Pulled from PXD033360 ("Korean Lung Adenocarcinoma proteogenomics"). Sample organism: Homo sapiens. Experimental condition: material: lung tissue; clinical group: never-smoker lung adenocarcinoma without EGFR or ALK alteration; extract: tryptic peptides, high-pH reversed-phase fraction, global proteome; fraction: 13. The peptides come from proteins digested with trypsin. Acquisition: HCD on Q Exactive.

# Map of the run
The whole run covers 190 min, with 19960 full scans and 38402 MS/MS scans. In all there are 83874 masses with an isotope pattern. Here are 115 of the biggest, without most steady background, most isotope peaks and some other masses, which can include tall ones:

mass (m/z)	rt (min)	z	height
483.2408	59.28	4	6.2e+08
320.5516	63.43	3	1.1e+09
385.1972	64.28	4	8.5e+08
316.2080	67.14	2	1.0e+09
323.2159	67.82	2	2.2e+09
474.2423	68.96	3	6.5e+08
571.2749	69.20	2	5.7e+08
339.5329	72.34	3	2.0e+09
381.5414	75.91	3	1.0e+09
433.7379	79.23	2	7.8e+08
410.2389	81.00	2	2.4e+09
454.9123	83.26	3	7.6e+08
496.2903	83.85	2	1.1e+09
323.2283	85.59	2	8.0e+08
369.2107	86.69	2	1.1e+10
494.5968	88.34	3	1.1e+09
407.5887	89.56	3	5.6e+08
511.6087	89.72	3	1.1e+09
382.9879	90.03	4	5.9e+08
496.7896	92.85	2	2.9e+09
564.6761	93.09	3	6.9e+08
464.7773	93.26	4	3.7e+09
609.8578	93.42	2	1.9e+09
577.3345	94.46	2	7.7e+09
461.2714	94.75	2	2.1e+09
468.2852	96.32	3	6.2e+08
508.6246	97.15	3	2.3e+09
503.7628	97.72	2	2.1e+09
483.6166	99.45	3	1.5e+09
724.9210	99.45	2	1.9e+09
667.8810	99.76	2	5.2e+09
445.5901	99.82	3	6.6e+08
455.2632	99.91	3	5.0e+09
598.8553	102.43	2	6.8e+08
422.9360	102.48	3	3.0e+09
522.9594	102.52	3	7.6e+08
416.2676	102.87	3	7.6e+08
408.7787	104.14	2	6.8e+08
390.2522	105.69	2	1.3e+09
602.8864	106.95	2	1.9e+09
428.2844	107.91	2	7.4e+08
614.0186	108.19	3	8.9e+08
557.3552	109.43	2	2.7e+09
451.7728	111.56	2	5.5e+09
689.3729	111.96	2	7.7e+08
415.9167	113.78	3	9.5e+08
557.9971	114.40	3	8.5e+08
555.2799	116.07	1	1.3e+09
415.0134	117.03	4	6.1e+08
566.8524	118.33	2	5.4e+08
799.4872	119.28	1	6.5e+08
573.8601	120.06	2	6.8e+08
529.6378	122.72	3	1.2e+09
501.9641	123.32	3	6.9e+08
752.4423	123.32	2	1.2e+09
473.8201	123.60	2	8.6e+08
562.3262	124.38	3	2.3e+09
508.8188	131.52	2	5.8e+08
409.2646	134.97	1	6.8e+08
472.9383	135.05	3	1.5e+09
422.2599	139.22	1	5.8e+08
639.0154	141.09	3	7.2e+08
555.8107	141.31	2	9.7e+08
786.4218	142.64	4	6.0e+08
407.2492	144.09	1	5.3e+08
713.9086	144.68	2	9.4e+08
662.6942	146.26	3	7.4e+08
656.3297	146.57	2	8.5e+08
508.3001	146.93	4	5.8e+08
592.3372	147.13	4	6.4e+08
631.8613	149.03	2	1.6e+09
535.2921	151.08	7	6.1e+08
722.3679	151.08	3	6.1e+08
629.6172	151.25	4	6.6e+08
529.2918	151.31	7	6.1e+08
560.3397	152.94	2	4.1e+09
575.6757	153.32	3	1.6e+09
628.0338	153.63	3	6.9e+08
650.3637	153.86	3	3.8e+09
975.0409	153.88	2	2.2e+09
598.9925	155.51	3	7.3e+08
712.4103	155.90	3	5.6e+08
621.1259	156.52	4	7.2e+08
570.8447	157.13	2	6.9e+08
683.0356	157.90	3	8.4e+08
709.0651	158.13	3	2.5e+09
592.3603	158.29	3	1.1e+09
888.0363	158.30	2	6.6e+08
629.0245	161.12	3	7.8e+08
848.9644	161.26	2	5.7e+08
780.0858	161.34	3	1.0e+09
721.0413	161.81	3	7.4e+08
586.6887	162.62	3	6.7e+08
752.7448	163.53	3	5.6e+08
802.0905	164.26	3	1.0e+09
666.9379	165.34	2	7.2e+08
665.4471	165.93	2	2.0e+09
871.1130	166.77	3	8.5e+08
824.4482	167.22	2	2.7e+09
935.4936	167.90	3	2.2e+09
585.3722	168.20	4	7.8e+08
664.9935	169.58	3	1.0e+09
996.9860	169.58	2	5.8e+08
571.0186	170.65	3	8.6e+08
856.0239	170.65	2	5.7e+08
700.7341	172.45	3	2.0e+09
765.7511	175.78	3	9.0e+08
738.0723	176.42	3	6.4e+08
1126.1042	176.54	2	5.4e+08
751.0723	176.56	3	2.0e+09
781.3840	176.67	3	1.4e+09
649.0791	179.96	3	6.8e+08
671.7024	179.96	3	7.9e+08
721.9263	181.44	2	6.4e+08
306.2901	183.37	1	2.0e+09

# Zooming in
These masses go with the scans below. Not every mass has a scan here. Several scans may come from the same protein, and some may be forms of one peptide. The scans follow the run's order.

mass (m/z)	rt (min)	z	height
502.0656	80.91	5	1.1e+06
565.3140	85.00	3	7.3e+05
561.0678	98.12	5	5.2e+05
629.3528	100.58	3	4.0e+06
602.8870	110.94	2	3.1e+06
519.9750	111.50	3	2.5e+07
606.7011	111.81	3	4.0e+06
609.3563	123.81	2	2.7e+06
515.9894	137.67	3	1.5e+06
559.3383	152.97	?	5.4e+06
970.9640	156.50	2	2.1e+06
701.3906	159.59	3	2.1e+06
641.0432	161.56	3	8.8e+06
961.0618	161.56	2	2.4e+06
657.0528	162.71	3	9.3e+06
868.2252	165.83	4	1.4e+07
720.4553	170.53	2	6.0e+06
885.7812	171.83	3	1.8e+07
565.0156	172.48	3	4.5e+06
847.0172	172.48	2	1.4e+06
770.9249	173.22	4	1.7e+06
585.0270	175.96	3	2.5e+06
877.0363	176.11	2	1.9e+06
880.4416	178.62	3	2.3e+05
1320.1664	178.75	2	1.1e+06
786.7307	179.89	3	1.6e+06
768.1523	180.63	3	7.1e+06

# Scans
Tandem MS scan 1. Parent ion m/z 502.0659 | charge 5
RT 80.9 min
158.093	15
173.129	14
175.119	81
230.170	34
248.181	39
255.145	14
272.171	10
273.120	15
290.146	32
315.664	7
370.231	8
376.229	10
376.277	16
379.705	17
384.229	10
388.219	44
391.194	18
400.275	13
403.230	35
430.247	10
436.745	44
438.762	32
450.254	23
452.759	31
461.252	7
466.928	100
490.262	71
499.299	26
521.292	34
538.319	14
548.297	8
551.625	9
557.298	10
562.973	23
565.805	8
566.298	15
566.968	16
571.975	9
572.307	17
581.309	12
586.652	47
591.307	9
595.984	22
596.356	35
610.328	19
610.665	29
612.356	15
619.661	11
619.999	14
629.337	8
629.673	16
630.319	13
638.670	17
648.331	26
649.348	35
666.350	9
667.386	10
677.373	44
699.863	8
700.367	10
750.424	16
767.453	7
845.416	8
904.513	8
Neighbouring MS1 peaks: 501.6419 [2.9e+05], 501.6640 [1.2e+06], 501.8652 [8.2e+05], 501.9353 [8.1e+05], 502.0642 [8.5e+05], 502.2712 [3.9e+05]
Fragment annotation: y1 175.119, y4 490.262, y3 403.230, cleaved tag 230.170, y2 290.146, b5^2+ 452.759, y6 648.331, b13^3+ 595.984, b12^3+ 572.307, b15^3+ 638.670, b4-17 750.424, y1-17 158.093, y2-17 273.120, b14^3+ 13C 619.999, b14^3+ 619.661, b9-17^2+ 13C 700.367, b4^2+ 384.229, b7-17^2+ 557.298, y5 591.307, b5 904.513, b9-17^2+ 699.863, b7^2+ 565.805, y6-18^2+ 315.664, b4 767.453
Call: (tmt)-FRPHHPEERPTTAAGTSLDR via the M+2 peak [99%]
From: Glypican-4 (GPC4, O75487)

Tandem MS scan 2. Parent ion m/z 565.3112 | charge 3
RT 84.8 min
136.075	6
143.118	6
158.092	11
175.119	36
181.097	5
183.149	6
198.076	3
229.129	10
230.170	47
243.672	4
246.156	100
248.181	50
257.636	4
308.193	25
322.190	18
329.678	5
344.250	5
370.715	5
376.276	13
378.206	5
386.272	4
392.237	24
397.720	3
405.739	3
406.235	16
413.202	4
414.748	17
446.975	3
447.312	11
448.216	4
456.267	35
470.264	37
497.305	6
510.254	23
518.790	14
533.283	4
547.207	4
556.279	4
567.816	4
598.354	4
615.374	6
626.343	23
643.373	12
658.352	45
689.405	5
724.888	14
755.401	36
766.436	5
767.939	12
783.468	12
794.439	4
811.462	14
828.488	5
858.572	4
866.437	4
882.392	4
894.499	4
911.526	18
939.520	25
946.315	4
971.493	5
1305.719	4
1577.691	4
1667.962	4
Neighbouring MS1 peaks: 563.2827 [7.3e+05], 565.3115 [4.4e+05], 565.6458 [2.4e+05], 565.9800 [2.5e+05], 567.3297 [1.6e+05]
Fragment annotation: y2 246.156, cleaved tag 230.170, y6 658.352, b6^2+ 470.264, y7 755.401, y1 175.119, b6 939.520, int PPISD 510.254, b3-17 626.343, a6 911.526, b3^2+ 322.190, b5^2+ 406.235, b11^2+ 724.888, b7^2+ 518.790, b5 811.462, a5 783.468, b3 643.373, y1-17 158.092, y2-17 229.129, a3 615.374, b2-17 497.305, y6^2+ 329.678, b4^2+ 370.715, y7^2+ 378.206, y3^2+ 181.097, int PISD 413.202, y4 448.216, b5-17 794.439, b1 386.272, y8-17 866.437, b5-17^2+ 397.720
Call: (tmt)-RQEPAQPPISDAR [99%]
From: Actin-binding protein WASF3 (WASF3, Q9UPY6)

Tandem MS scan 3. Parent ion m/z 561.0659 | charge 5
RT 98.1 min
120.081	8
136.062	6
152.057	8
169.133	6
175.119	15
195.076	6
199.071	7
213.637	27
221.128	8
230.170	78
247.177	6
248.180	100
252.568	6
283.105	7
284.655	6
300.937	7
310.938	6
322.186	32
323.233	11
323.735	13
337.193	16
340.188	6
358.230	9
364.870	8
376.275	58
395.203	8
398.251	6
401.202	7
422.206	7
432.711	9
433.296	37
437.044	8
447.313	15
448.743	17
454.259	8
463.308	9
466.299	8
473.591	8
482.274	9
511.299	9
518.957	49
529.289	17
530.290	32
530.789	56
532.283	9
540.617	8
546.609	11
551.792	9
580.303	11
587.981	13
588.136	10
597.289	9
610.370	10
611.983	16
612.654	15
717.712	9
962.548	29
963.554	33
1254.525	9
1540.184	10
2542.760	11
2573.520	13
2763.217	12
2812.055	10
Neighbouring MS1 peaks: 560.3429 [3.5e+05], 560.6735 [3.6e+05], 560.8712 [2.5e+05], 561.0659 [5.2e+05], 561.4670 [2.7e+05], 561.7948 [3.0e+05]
Fragment annotation: no ion series assigned
Call: no reliable match

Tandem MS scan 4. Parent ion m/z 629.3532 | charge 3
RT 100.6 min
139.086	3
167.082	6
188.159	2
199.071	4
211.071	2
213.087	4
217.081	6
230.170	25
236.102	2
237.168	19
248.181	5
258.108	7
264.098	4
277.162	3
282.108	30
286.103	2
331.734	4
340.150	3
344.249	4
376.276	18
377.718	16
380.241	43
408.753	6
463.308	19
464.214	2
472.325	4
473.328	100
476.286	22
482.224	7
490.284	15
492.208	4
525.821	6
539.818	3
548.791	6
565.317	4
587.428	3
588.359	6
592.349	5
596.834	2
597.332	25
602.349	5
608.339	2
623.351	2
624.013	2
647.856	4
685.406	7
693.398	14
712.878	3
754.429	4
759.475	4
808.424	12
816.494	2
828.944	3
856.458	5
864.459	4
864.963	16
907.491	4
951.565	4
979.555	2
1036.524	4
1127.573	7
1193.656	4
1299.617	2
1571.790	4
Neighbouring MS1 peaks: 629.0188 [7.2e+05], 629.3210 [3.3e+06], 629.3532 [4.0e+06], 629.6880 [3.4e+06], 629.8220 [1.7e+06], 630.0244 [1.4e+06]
Fragment annotation: b3^2+ 380.241, b7^2+ 597.332, cleaved tag 230.170, y2 463.308, y1 376.276, b5^2+ 490.284, y4 693.398, y5 808.424, y8 1127.573, b4^2+ 408.753, y3 592.349, b7 1193.656, b3 759.475, y6 907.491, a5 951.565, b8^2+ 647.856, b1 587.428, b6^2+ 539.818, parent-18^3+ 623.351, y10 1299.617, b5 979.555, b4 816.494
Call: (tmt)-K(tmt)GDGYVDTESK(tmt) [99%]
From: Selenoprotein W (SELENOW, P63302)

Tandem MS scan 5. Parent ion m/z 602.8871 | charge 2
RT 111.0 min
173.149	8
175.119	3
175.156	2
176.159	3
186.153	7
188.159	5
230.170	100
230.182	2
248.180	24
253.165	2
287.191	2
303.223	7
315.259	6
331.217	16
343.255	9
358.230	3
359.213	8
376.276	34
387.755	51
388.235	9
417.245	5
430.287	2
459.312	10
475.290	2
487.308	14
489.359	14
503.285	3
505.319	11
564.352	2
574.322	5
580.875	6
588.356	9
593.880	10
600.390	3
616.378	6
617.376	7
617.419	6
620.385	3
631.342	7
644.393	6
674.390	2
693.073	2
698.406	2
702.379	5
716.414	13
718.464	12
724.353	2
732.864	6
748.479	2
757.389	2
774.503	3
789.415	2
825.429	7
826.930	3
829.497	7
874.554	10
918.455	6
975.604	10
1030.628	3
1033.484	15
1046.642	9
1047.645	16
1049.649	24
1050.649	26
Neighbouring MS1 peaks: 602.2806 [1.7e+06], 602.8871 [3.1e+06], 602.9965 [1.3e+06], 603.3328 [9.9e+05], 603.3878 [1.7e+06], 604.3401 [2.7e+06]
Fragment annotation: cleaved tag 230.170, y1 376.276, b1 331.217, y2 489.359, b3 487.308, b5 716.414, y4 718.464, a3 459.312, y6 874.554, parent-18^2+ 593.880, b4 588.356, b2 388.235, b6 829.497, a1 303.223, y3 617.419, y3-17 600.390, b5-18 698.406
Call: (tmt)-TGVTQLK(tmt) [99%]
From: Leucine-rich repeat LGI family member 4 (LGI4, Q8N135)
Apparently also in the isolation window: (tmt)-LC(cam)AGASEDIREK(tmt), charge 3, m/z 603.00; its peaks: b2 503.285, y2 505.319, b3 574.322, b4 631.342, b5 702.379, y4 774.503, b6 789.415, b7 918.455, b8 1033.484

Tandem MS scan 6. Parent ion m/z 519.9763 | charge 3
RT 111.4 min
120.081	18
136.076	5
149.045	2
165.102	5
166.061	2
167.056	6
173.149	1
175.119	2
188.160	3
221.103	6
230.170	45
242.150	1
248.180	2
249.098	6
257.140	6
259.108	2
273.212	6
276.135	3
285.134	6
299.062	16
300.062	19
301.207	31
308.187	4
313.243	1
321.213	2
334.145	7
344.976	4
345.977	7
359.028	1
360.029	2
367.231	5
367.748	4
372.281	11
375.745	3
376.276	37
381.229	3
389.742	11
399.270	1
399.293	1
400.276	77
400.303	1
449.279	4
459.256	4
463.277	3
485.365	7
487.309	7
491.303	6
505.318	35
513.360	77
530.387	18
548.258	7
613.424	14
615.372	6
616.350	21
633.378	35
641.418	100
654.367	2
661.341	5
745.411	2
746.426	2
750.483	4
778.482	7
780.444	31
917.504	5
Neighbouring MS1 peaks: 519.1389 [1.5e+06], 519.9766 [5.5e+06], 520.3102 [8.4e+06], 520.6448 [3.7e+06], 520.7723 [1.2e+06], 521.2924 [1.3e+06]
Fragment annotation: b4 641.418, b2 400.276, b3 513.360, cleaved tag 230.170, y1 376.276, y2 505.318, y3 633.378, b1 301.207, y4 780.444, y3-17 616.350, immonium F 120.081, a4 613.424, b5^2+ 389.742, a2 372.281, b5 778.482, a3 485.365, y2-18 487.309, int HF-28 257.140, a1 273.212, int HF 285.134, y3-18 615.372, y5 917.504, y3-18^2+ 308.187, y5^2+ 459.256, a5 750.483, b5-17^2+ 381.229, b6^2+ 463.277, int FQ 276.135, int IQ 242.150
Call: (tmt)-AVIQHFQEK(tmt) [99%]
From: Amyloid-beta precursor protein (APP, P05067)

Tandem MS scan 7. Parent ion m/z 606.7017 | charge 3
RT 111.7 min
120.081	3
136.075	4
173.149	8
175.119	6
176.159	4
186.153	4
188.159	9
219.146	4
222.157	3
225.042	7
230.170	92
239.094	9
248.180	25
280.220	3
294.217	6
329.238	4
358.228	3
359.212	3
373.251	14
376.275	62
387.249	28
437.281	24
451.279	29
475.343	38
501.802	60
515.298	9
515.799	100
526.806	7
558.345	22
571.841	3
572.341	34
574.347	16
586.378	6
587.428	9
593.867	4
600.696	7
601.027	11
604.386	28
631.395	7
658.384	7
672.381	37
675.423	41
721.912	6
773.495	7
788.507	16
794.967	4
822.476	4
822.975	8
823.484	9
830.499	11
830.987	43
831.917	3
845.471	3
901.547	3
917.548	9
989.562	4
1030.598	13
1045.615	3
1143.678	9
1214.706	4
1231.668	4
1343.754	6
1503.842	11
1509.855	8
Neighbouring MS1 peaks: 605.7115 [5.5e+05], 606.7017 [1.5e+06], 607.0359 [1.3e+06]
Fragment annotation: b5^2+ 515.799, cleaved tag 230.170, y1 376.275, y4 675.423, y2 475.343, b8^2+ 672.381, b6^2+ 572.341, b4^2+ 451.279, y3 604.386, b3^2+ 387.249, y5 788.507, b5 1030.598, parent-17^3+ 601.027, y6 917.548, b6 1143.678, b1 587.428, parent-18^3+ 600.696, b3 773.495, b1^2+ 294.217, b9^2+ 721.912, b8 1343.754, y3-18 586.378, b7 1214.706, y9 1231.668, y7 1045.615, b4 901.547
Call: (tmt)-K(tmt)GEQELAEVK(tmt) [99%]
From: Neutral amino acid transporter A (SLC1A4, P43007)

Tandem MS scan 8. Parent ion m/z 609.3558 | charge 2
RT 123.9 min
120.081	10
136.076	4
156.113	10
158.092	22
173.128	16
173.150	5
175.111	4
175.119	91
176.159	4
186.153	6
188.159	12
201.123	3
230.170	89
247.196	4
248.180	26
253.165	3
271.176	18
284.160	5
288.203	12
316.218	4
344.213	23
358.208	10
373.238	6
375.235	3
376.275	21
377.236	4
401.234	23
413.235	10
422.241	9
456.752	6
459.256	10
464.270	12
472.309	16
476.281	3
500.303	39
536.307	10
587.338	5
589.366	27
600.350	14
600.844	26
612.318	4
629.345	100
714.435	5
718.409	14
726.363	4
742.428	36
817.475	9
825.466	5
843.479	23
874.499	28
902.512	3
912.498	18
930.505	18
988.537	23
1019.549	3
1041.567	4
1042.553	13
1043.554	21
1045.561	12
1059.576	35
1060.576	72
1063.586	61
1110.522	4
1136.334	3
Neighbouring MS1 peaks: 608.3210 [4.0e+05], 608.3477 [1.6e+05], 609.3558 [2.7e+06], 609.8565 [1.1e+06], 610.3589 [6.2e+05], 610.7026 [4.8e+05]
Fragment annotation: b4 629.345, y1 175.119, cleaved tag 230.170, b3 500.303, b5 742.428, y8 874.499, y5 589.366, parent-17^2+ 600.844, b1 344.213, b6 843.479, b2 401.234, y1-17 158.092, b7 930.505, y2-17 271.176, b7-18 912.498, a3 472.309, int SL-28 173.128, parent-18^2+ 600.350, y6 718.409, y2 288.203, y3-17 358.208, y4-17 459.256, y7 817.475, a2 373.238, b6-18 825.466, a5 714.435, a1 316.218, b4-17 612.318, y3 375.235, y4 476.281, int SL 201.123, a7 902.512
Call: (tmt)-NGVELTSLR [99%]
From: GRIP1-associated protein 1 (GRIPAP1, Q4V328)

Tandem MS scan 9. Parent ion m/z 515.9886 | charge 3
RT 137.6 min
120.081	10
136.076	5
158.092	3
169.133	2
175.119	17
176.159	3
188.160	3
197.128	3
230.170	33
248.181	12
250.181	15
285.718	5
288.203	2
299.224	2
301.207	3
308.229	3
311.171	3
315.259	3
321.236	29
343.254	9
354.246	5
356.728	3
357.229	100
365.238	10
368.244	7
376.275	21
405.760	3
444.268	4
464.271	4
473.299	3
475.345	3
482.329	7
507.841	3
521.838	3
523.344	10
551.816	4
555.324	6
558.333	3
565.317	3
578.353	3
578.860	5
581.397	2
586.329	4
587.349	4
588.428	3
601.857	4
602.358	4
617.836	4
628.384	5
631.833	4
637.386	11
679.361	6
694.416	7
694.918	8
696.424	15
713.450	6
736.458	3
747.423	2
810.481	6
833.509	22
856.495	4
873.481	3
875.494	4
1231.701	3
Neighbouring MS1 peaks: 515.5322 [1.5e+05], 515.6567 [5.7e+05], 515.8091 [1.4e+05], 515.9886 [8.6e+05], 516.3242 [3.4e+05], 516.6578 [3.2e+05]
Fragment annotation: b4^2+ 357.229, cleaved tag 230.170, y5 833.509, y1 376.275, b2^2+ 250.181, b4-17 696.424, y3 637.386, immonium F 120.081, y2 523.344, b1 343.254, b2-17 482.329, b4 713.450, y8^2+ 602.358, a1 315.259, b5^2+ 405.760, int PVN 311.171, y4 736.458, int PV 197.128, int PV-28 169.133, b3-17 581.397
Call: (tmt)-LRVDPVNFK(tmt) [99%]
From: Hemoglobin subunit alpha (HBA1, P69905) (or a close relative)

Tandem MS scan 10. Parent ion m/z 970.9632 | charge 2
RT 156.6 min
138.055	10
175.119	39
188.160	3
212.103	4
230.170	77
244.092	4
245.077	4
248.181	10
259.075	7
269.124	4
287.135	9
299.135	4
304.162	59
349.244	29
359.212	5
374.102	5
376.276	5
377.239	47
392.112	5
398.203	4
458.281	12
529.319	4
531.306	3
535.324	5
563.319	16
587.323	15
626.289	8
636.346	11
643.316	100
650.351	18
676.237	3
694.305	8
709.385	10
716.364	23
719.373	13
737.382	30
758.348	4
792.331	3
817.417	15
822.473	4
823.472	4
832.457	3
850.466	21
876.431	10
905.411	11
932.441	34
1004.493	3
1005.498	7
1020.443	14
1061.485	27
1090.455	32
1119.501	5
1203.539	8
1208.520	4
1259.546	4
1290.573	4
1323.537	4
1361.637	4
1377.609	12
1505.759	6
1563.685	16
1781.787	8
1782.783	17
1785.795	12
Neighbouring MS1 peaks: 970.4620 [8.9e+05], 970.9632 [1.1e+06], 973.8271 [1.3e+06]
Fragment annotation: cleaved tag 230.170, y2 304.162, b1 377.239, y1 175.119, y9 1090.455, b4 737.382, a1 349.244, b5 850.466, b3 650.351, y13 1563.685, b2 563.319, b4-18 719.373, y12 1377.609, a4 709.385, y2-17 287.135, y10 1203.539, a2 535.324, int PSN 299.135, int PSNV 398.203, a5 13C 823.472, a5 822.473, y11 1290.573, int DE 245.077, y5-17 676.237, y6 792.331, b5-18 832.457
Call: (tmt)-FWSSLPSNVC(cam)NDER via the M+1 peak [99%]
From: Glypican-4 (GPC4, O75487)

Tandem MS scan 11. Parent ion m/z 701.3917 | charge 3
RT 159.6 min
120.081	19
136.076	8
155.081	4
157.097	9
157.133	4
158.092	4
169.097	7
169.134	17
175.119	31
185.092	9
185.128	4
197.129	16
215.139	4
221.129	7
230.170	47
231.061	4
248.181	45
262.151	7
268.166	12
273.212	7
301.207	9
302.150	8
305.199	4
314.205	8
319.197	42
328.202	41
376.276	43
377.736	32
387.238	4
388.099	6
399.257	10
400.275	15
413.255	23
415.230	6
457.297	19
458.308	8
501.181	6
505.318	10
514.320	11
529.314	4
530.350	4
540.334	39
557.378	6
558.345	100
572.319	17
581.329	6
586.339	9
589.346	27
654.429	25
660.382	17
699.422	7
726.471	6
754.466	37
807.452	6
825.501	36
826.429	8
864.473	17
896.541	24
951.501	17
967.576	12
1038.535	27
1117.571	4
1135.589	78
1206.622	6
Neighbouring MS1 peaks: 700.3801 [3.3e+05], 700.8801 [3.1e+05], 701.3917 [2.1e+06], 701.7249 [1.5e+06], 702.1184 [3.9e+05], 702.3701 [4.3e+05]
Fragment annotation: b4 558.345, y11 1135.589, cleaved tag 230.170, b4-18 540.334, b6 754.466, b7 825.501, y1 175.119, y10 1038.535, y5 589.346, b8 896.541, b3 457.297, immonium F 120.081, int PV-28 169.134, y5-17 572.319, y6 660.382, y9 951.501, y8 864.473, int PV 197.129, b2 400.275, b9 967.576, int PVA 268.166, int VG 157.097, int PS 185.092, b1 301.207, int PGF 302.150, a1 273.212, int AP 169.097, a6 726.471, y7 807.452, y12 1206.622, int PG 155.081, y1-17 158.092, a4 530.350, y11-18 1117.571
Call: (tmt)-AVGTPVAAAPSSGFAPGFLR [99%]
From: mRNA decay activator protein ZFP36L2 (ZFP36L2, P47974)

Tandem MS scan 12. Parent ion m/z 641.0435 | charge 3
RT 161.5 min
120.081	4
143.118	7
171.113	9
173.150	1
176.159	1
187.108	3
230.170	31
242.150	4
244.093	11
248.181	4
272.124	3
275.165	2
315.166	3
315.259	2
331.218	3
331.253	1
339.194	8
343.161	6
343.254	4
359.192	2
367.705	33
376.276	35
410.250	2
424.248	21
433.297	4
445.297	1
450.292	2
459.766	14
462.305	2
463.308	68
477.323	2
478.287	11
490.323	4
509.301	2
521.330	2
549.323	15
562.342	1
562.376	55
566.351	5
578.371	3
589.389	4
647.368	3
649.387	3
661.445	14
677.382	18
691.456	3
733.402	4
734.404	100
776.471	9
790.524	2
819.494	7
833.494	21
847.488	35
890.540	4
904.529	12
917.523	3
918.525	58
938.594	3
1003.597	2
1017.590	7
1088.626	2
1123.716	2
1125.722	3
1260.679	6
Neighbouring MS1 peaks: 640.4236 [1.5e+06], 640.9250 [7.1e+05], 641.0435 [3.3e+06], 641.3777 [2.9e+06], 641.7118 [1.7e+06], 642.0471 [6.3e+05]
Fragment annotation: b5 734.404, y2 463.308, b7 918.525, y3 562.376, b6 847.488, y1 376.276, cleaved tag 230.170, y6 833.494, b4 677.382, b3 549.323, y4 661.445, y7 904.529, b2 478.287, int AGD 244.093, y5 776.471, int GL 171.113, a6 819.494, b8 1017.590, int GL-28 143.118, b11 1260.679, int VAGD 343.161, int GLA 242.150, immonium F 120.081, b1 331.218, int GDV 272.124, int VS 187.108, a4 649.387, y8 1003.597, a3 521.330, b9 1088.626, a2 450.292, y2-18 445.297
Call: (tmt)-TFAQGLAVAGDVVSK(tmt) [99%]
From: Glypican-4 (GPC4, O75487)
Apparently also in the isolation window: (tmt)-LFVLTTK(tmt), charge 2, m/z 640.42; its peaks: y2 477.323, b2 490.323, y3 578.371, b3 589.389, y4 691.456, y5 790.524

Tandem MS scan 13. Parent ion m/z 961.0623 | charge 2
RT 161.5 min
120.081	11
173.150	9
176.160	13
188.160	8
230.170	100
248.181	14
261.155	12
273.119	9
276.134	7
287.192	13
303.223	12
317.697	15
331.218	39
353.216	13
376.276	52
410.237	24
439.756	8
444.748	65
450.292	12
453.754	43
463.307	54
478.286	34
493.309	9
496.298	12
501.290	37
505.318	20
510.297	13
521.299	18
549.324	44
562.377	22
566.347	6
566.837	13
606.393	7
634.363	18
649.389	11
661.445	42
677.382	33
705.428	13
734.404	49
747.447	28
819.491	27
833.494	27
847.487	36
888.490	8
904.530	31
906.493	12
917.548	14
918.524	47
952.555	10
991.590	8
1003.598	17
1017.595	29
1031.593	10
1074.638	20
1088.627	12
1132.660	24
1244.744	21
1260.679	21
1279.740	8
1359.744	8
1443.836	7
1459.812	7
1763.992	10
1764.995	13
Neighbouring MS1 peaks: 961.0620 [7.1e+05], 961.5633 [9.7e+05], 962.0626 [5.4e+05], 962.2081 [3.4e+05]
The same neutral mass as scan 12, in a different charge state and at about the same time. Shared peaks include scan 12's b11, y1, y2, y3, y4, y6, y7 and y8.
Fragment annotation: cleaved tag 230.170, y2 463.307, y1 376.276, b5 734.404, b7 918.524, b3 549.324, y4 661.445, b1 331.218, b6 847.487, b2 478.286, b4 677.382, y7 904.530, b8 1017.595, y6 833.494, a6 819.491, y3 562.377, b11 1260.679, y11 1244.744, y9 1074.638, y8 1003.598, b9 1088.627, a2 450.292, a1 303.223, a4 649.389, immonium F 120.081, parent-17^2+ 952.555, b12 1359.744, y13 1443.836
Call: (tmt)-TFAQGLAVAGDVVSK(tmt) [99%]
From: Glypican-4 (GPC4, O75487)

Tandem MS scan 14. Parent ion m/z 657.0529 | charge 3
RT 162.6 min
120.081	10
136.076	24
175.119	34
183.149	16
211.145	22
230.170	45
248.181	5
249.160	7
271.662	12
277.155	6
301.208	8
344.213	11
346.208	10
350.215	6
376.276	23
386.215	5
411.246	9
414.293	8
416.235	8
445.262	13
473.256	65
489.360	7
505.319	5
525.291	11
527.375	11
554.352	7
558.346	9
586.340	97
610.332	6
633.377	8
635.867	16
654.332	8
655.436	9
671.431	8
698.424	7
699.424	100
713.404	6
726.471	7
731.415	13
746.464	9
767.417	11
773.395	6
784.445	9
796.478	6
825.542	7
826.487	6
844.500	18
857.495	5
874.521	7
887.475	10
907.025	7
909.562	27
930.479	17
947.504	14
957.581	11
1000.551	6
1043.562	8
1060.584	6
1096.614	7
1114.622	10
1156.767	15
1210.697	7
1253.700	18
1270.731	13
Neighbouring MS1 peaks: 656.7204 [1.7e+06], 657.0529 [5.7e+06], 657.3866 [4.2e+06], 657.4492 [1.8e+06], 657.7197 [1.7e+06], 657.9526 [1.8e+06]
Fragment annotation: b4 699.424, b3 586.340, b2 473.256, cleaved tag 230.170, y1 175.119, b6 909.562, immonium Y 136.076, int IP 211.145, y10-17 1253.700, y7-17 930.479, int IP-28 183.149, y10^2+ 635.867, y7 947.504, a2 445.262, y10 1270.731, y4^2+ 271.662, b1 344.213, y4-17 525.291, y6-17 767.417, a3 558.346, y3-17 411.246, y6 784.445, y8-17 1043.562, y5-17 654.332, a4 671.431, int IY-28 249.160, y8 1060.584, int IY 277.155, b5 796.478
Call: (tmt)-NELIPLIYLENPRR [99%]
From: Pregnancy zone protein (PZP, P20742)

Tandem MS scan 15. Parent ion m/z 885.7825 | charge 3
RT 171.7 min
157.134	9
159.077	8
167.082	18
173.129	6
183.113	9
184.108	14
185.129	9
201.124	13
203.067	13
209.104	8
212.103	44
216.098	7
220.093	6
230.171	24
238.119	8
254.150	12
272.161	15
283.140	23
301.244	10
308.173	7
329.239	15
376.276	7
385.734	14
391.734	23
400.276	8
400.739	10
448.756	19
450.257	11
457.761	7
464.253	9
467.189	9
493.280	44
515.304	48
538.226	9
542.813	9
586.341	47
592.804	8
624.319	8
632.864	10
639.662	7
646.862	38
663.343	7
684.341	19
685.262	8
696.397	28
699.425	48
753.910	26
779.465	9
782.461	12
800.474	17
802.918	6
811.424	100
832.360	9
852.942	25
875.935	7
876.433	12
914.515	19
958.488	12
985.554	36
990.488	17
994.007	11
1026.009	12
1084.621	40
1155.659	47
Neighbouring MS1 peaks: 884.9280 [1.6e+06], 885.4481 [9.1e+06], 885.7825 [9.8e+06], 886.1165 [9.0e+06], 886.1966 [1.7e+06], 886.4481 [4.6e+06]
Fragment annotation: b14^2+ 811.424, b5 699.425, b3 515.304, b10 1155.659, b4 586.341, int PN 212.103, b9 1084.621, b11^2+ 646.862, b8 985.554, b12^2+ 696.397, b13^2+ 753.910, cleaved tag 230.171, int PNA 283.140, b7 914.515, b6 800.474, b17^2+ 990.488, int ALS 272.161, b1 329.239, int PN-28 184.108, y2-18 203.067, int LS 201.124, int ALS-18 254.150, b18^2+ 1026.009, b6-18 782.461, b15-17^2+ 876.433, a1 301.244, int AL-28 157.134, int LS-18 183.113, int AL 185.129, int HVDD 467.189, b2 400.276, int SA 159.077, int AH 209.104, b15-18^2+ 875.935, int TN 216.098, int VAH 308.173, b14-17^2+ 802.918, int LS-28 173.129
Call: (tmt)-VADALTNAVAHVDDM(ox)PNALSALSD [80%]; (tmt)-VADALTNAVAHVDDMP(ox)NALSALSD [10%]
From: Hemoglobin subunit alpha (HBA1, P69905) (or a close relative)

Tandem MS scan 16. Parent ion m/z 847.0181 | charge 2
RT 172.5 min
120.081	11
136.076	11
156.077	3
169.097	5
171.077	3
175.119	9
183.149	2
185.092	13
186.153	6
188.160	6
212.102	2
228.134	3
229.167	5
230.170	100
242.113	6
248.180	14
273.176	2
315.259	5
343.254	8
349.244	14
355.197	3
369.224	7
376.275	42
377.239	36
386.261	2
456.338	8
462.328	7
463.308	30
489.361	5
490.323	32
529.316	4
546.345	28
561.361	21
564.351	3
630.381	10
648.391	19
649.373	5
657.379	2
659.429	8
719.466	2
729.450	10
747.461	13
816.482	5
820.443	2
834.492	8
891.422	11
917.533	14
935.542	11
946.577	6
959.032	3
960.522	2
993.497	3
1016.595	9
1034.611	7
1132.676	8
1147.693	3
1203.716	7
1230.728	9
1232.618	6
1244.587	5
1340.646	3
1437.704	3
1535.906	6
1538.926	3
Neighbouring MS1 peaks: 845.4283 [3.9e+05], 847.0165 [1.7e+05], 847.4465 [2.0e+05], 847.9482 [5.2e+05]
Fragment annotation: cleaved tag 230.170, y1 376.275, b1 377.239, b2 490.323, y2 463.308, y3 546.345, b3 561.361, b4 648.391, a1 349.244, b7-18 917.533, b5 747.461, immonium F 120.081, b7 935.542, b4-18 630.381, b5-18 729.450, b8-18 1016.595, b10 1230.728, y9 1132.676, b6 834.492, y4 659.429, b8 1034.611, a2 462.328, y10 1203.716, y7 946.577, b6-18 816.482, y3-17 529.316, int T(-h2o)S 171.077, b9 1147.693, a5 719.466
Call: (tmt)-FLASVSTVLT(-h2o)SK(tmt) [90%]
From: Hemoglobin subunit alpha (HBA1, P69905) (or a close relative)

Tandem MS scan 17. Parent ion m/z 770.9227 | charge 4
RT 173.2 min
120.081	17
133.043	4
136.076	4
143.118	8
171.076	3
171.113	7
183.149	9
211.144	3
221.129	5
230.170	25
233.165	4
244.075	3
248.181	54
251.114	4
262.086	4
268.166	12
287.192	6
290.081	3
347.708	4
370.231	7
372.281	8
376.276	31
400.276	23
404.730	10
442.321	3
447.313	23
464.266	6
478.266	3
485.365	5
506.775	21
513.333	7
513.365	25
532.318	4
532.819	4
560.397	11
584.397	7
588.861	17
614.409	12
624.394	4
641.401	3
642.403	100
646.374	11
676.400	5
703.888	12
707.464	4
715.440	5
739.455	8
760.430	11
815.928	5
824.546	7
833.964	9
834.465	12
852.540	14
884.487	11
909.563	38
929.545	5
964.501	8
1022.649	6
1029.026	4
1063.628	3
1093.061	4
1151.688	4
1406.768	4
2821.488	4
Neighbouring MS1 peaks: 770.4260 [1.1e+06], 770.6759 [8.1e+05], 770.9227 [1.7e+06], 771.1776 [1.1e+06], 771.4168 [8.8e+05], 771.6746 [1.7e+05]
Fragment annotation: y1 376.276, cleaved tag 230.170, b3 513.365, b2 400.276, y2 447.313, immonium F 120.081, y3 560.397, a2 372.281, b4 584.397, b1 287.192, a3 485.365, b5 715.440, b12^2+ 815.928, b18^2+ 1093.061, y4 707.464, immonium C(cam) 133.043
Call: (tmt)-GILAMLDEEC(cam)LRPGVVSDSTFLAK(tmt) via the M+1 peak [90%]
From: Unconventional myosin-Ia (MYO1A, Q9UBC5)

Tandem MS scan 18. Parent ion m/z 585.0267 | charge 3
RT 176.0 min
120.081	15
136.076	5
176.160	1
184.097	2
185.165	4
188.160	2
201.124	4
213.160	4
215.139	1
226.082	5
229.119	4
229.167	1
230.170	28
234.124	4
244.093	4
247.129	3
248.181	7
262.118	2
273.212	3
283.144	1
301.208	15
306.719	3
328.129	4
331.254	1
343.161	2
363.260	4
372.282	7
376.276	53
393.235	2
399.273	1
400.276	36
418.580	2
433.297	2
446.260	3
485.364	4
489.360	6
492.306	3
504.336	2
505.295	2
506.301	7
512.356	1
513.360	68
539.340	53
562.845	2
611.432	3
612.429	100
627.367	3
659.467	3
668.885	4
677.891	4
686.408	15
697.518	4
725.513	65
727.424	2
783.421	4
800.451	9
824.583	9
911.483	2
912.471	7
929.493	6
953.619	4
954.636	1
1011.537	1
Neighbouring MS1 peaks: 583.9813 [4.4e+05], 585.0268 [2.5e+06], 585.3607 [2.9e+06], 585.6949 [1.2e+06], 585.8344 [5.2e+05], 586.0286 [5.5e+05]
Fragment annotation: b4 612.429, b3 513.360, b5 725.513, y2 539.340, y1 376.276, b2 400.276, cleaved tag 230.170, y3 686.408, immonium F 120.081, b1 301.208, y4 800.451, b6 824.583, a2 372.282, y5-17 912.471, y5 929.493, immonium Y 136.076, int EN-18 226.082, int NF-28 234.124, int VE 229.119, a3 485.364, int VI-28 185.165, int EN 244.093, y9-17^2+ 668.885, a5 697.518, y4-17 783.421, b7 953.619, int VE-28 201.124, int VI 213.160, a1 273.212, int VEN 343.161, y5-18 911.483, int NF 262.118, y6-17 1011.537
Call: (tmt)-AVIVLVENFYK(tmt) [99%]
From: Protein S100-A16 (S100A16, Q96FQ6)

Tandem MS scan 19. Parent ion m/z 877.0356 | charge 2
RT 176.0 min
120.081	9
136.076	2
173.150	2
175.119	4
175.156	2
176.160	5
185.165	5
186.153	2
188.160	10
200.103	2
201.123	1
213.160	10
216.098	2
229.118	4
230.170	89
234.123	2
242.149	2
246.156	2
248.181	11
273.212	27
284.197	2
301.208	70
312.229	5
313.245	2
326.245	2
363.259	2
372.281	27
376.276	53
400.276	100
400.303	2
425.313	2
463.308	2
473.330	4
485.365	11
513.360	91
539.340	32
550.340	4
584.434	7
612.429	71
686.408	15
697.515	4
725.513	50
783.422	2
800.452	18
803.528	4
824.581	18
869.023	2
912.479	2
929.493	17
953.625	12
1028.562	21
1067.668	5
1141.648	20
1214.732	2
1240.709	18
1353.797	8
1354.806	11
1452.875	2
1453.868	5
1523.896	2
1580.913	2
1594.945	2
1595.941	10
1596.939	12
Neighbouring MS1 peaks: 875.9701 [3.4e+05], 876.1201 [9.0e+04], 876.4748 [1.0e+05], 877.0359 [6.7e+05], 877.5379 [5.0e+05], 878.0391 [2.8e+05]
Same neutral mass as scan 18, at another charge and at about the same time. Recurring here: scan 18's b5, b6, b7, y1, y2, y3, y4 and y5.
Fragment annotation: b2 400.276, b3 513.360, cleaved tag 230.170, b4 612.429, b1 301.208, y1 376.276, b5 725.513, y2 539.340, a2 372.281, a1 273.212, y6 1028.562, y7 1141.648, y4 800.452, b6 824.581, y8 1240.709, y5 929.493, y3 686.408, b7 953.625, y9 13C 1354.806, a3 485.365, int VI 213.160, immonium F 120.081, y9 1353.797, a4 584.434, b8 1067.668, int VI-28 185.165, int VIV 312.229, int VE 229.118, a5 697.515, immonium Y 136.076, b9 1214.732, int IVL 326.245, y4-17 783.422, int VIVL 425.313, y10 1452.875, int VE-28 201.123
Call: (tmt)-AVIVLVENFYK(tmt) [99%]
From: Protein S100-A16 (S100A16, Q96FQ6)

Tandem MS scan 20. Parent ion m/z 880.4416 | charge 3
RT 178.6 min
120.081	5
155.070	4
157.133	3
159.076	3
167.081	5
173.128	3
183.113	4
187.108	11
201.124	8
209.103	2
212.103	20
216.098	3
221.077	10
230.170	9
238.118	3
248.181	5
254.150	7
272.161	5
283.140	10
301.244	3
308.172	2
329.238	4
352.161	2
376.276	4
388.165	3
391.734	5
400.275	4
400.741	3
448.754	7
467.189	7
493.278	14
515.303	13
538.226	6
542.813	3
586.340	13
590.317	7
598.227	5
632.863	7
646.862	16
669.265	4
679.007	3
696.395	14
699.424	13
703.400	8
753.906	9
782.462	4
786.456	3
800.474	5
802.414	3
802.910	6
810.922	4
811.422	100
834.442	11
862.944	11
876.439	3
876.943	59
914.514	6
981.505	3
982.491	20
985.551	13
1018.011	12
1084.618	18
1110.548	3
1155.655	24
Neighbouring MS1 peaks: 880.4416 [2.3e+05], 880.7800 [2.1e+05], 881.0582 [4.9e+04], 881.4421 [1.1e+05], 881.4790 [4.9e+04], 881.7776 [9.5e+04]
Fragment annotation: b14^2+ 811.422, b15^2+ 876.943, b10 1155.655, int PN 212.103, b17^2+ 982.491, b9 1084.618, b11^2+ 646.862, b12^2+ 696.395, b8 985.551, b5 699.424, b4 586.340, b3 515.303, b18^2+ 1018.011, int PNA 283.140, y2 221.077, b13^2+ 753.906, cleaved tag 230.170, int LS 201.124, int HVDD 467.189, int ALS-18 254.150, b7 914.514, b14-17^2+ 802.910, b6 800.474, int ALS 272.161, b1 329.238, b6-18 782.462, int LS-18 183.113, b2 400.275, int LS-28 173.128, a1 301.244, int TN 216.098, b14-18^2+ 802.414, int SA 159.076, int AH 209.103, int HVD 352.161, int VAH 308.172
Call: (tmt)-VADALTNAVAHVDDMPNALSALSD [99%]
From: Hemoglobin subunit alpha (HBA1, P69905) (or a close relative)

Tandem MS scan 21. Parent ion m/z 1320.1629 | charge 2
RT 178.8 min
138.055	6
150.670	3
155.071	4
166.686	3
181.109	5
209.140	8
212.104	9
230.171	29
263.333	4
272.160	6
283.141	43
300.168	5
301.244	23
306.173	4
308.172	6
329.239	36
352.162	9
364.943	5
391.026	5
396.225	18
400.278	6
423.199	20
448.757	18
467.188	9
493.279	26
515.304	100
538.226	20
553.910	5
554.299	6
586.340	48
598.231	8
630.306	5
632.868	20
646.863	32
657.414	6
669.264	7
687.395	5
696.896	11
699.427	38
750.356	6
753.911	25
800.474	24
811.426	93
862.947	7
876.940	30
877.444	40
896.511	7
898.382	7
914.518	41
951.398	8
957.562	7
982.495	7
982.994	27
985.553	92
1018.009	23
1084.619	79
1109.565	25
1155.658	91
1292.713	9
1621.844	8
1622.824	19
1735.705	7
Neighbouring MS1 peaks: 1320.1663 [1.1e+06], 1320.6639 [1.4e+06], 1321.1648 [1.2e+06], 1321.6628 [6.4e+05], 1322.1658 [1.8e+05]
The same neutral mass as scan 20, in a different charge state and at about the same time. Shared peaks include scan 20's b8, b9, b10, b13^2+, b14^2+, b15^2+, b17^2+ and b18^2+.
Fragment annotation: b3 515.304, b14^2+ 811.426, b8 985.553, b10 1155.658, b9 1084.619, b4 586.340, int PNA 283.141, b7 914.518, b15^2+ 13C 877.444, b5 699.427, b1 329.239, b15^2+ 876.940, cleaved tag 230.171, b13^2+ 753.911, b20-17^2+ 1109.565, b6 800.474, b18^2+ 1018.009, a1 301.244, int AHVD 423.199, int PNAL 396.225, int HVDD 467.188, b11 1292.713, int PN 212.104, int HVD 352.162, b14 1621.844, b17^2+ 982.495, b7-18 896.511, a8 957.562, int VAH 308.172, int ALS 272.160, b2 400.278, b12-18^2+ 687.395
Call: (tmt)-VADALTNAVAHVDDMPNALSALSD [99%]
From: Hemoglobin subunit alpha (HBA1, P69905) (or a close relative)

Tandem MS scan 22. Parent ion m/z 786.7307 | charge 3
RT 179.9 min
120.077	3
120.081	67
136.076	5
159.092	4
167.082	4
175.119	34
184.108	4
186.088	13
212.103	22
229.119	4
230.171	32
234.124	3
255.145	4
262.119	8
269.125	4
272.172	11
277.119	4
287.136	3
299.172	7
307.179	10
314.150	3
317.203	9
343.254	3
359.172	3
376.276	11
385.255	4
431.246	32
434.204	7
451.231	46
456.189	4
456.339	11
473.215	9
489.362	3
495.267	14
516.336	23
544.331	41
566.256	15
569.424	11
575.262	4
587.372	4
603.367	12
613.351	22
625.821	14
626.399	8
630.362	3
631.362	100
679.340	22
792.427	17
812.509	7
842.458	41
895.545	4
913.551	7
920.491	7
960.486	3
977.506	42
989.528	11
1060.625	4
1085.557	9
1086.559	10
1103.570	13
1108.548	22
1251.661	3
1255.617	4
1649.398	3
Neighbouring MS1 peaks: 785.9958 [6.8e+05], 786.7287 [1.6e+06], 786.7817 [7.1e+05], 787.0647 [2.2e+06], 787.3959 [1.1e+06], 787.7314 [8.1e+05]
Fragment annotation: b4 631.362, immonium F 120.081, y3 451.231, y8 977.506, b6 842.458, b3 544.331, y1 175.119, cleaved tag 230.171, b2 431.246, a3 516.336, b4-18 613.351, y9 1108.548, int PN 212.103, y5 679.340, y6 792.427, y4 566.256, int GQ 186.088, b8 1103.570, a4 603.367, b7 989.528, b8-18 13C 1086.559, b1 317.203, int PNFN 473.215, b8-18 1085.557, int NF 262.119, y7 920.491, y3-17 434.204, int GQL 299.172, int PN-28 184.108, y10 1255.617, int LD 229.119, int FE 277.119, int PNF 359.172, int NF-28 234.124, y2-17 287.136, y8-17 960.486
Call: (tmt)-SNISPNFNFMGQLLDFER [99%]
From: Dual specificity protein phosphatase 9 (DUSP9, Q99956) (or a close relative)

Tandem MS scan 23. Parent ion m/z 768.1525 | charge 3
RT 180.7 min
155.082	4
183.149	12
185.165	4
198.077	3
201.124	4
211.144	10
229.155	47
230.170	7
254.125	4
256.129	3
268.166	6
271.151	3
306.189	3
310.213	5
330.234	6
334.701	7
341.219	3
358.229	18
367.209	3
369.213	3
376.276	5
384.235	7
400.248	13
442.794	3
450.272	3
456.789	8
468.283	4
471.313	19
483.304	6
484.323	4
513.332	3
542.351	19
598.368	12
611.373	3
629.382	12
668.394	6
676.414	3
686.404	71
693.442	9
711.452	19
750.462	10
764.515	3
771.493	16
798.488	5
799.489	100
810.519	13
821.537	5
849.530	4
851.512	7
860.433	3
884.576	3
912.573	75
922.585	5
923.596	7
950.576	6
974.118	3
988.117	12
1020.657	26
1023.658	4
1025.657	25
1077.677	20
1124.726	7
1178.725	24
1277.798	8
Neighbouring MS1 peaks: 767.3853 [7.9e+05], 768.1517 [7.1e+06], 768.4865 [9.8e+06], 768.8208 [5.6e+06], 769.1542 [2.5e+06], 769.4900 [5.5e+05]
Fragment annotation: b6 799.489, b7 912.573, b5 686.404, y2 229.155, y9 1020.657, b8 1025.657, y11 1178.725, y10 1077.677, b3 542.351, b2 471.313, y6 711.452, b1 358.229, a6 771.493, y7 810.519, b17^2+ 988.117, b4 629.382, y5 598.368, y2-18 211.144, int PLVLNR 693.442, y12 1277.798, b9 1124.726, cleaved tag 230.170, int LNR 384.235, y8 923.596, int GPL 268.166, int VLNR 483.304, b5-18 668.394, a1 330.234, y3-18 310.213, int VT 201.124, int GP 155.082, y4 484.323, int TGP 256.129, int NR 271.151, a7 884.576, b4-18 611.373, int TGPL 369.213
Call: (tmt)-QLASGLLLVTGPLVLNRVPL [99%]
From: Large ribosomal subunit protein eL6 (RPL6, Q02878)

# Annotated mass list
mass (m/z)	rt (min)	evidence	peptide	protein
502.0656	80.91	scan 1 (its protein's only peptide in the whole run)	(tmt)-FRPHHPEERPTTAAGTSLDR via the M+2 peak	GPC4 (rests on one peptide)
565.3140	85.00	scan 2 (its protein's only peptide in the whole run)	(tmt)-RQEPAQPPISDAR	WASF3 (rests on one peptide)
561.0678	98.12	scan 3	unknown	-
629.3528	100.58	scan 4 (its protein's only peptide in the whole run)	(tmt)-K(tmt)GDGYVDTESK(tmt)	SELENOW (rests on one peptide)
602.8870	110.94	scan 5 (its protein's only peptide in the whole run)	(tmt)-TGVTQLK(tmt)	LGI4 (rests on one peptide)
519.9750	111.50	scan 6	(tmt)-AVIQHFQEK(tmt)	APP
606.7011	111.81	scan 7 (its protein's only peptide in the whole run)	(tmt)-K(tmt)GEQELAEVK(tmt)	SLC1A4 (rests on one peptide)
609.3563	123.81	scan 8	(tmt)-NGVELTSLR	GRIPAP1
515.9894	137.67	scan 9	(tmt)-LRVDPVNFK(tmt)	HBA1 (or a close relative)
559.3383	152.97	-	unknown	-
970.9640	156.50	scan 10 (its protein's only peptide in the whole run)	(tmt)-FWSSLPSNVC(cam)NDER via the M+1 peak	GPC4 (rests on one peptide)
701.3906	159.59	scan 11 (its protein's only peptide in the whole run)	(tmt)-AVGTPVAAAPSSGFAPGFLR	ZFP36L2 (rests on one peptide)
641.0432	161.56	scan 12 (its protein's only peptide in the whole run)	(tmt)-TFAQGLAVAGDVVSK(tmt)	GPC4 (rests on one peptide)
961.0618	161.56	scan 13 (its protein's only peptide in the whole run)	(tmt)-TFAQGLAVAGDVVSK(tmt)	GPC4 (rests on one peptide)
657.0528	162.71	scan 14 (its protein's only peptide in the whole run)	(tmt)-NELIPLIYLENPRR	PZP (rests on one peptide)
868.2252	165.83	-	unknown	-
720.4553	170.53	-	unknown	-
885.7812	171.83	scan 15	(tmt)-VADALTNAVAHVDDM(ox)PNALSALSD (site uncertain)	HBA1 (or a close relative)
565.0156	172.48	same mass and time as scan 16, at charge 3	(tmt)-FLASVSTVLT(-h2o)SK(tmt)	HBA1 (or a close relative)
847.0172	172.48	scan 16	(tmt)-FLASVSTVLT(-h2o)SK(tmt)	HBA1 (or a close relative)
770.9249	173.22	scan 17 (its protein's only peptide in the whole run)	(tmt)-GILAMLDEEC(cam)LRPGVVSDSTFLAK(tmt) via the M+1 peak	MYO1A (rests on one peptide)
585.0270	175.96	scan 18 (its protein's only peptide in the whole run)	(tmt)-AVIVLVENFYK(tmt)	S100A16 (rests on one peptide)
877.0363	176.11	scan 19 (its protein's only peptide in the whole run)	(tmt)-AVIVLVENFYK(tmt)	S100A16 (rests on one peptide)
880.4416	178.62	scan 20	(tmt)-VADALTNAVAHVDDMPNALSALSD	HBA1 (or a close relative)
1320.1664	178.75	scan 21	(tmt)-VADALTNAVAHVDDMPNALSALSD	HBA1 (or a close relative)
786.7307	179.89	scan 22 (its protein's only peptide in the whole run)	(tmt)-SNISPNFNFMGQLLDFER	DUSP9 (or a close relative) (rests on one peptide)
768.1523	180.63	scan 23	(tmt)-QLASGLLLVTGPLVLNRVPL	RPL6

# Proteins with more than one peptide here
- Scans 1, 10, 12 and 13: 3 peptides of Glypican-4 (GPC4, O75487). These scans cover residues 220-234, 365-384 and 399-412 of its 556 residues.
- Scans 9, 15, 16, 20 and 21: 3 peptides of Hemoglobin subunit alpha (HBA1, P69905). These scans cover residues 63-86, 92-100 and 129-140 of its 142 residues. 1 of the peptides could also come from a close relative.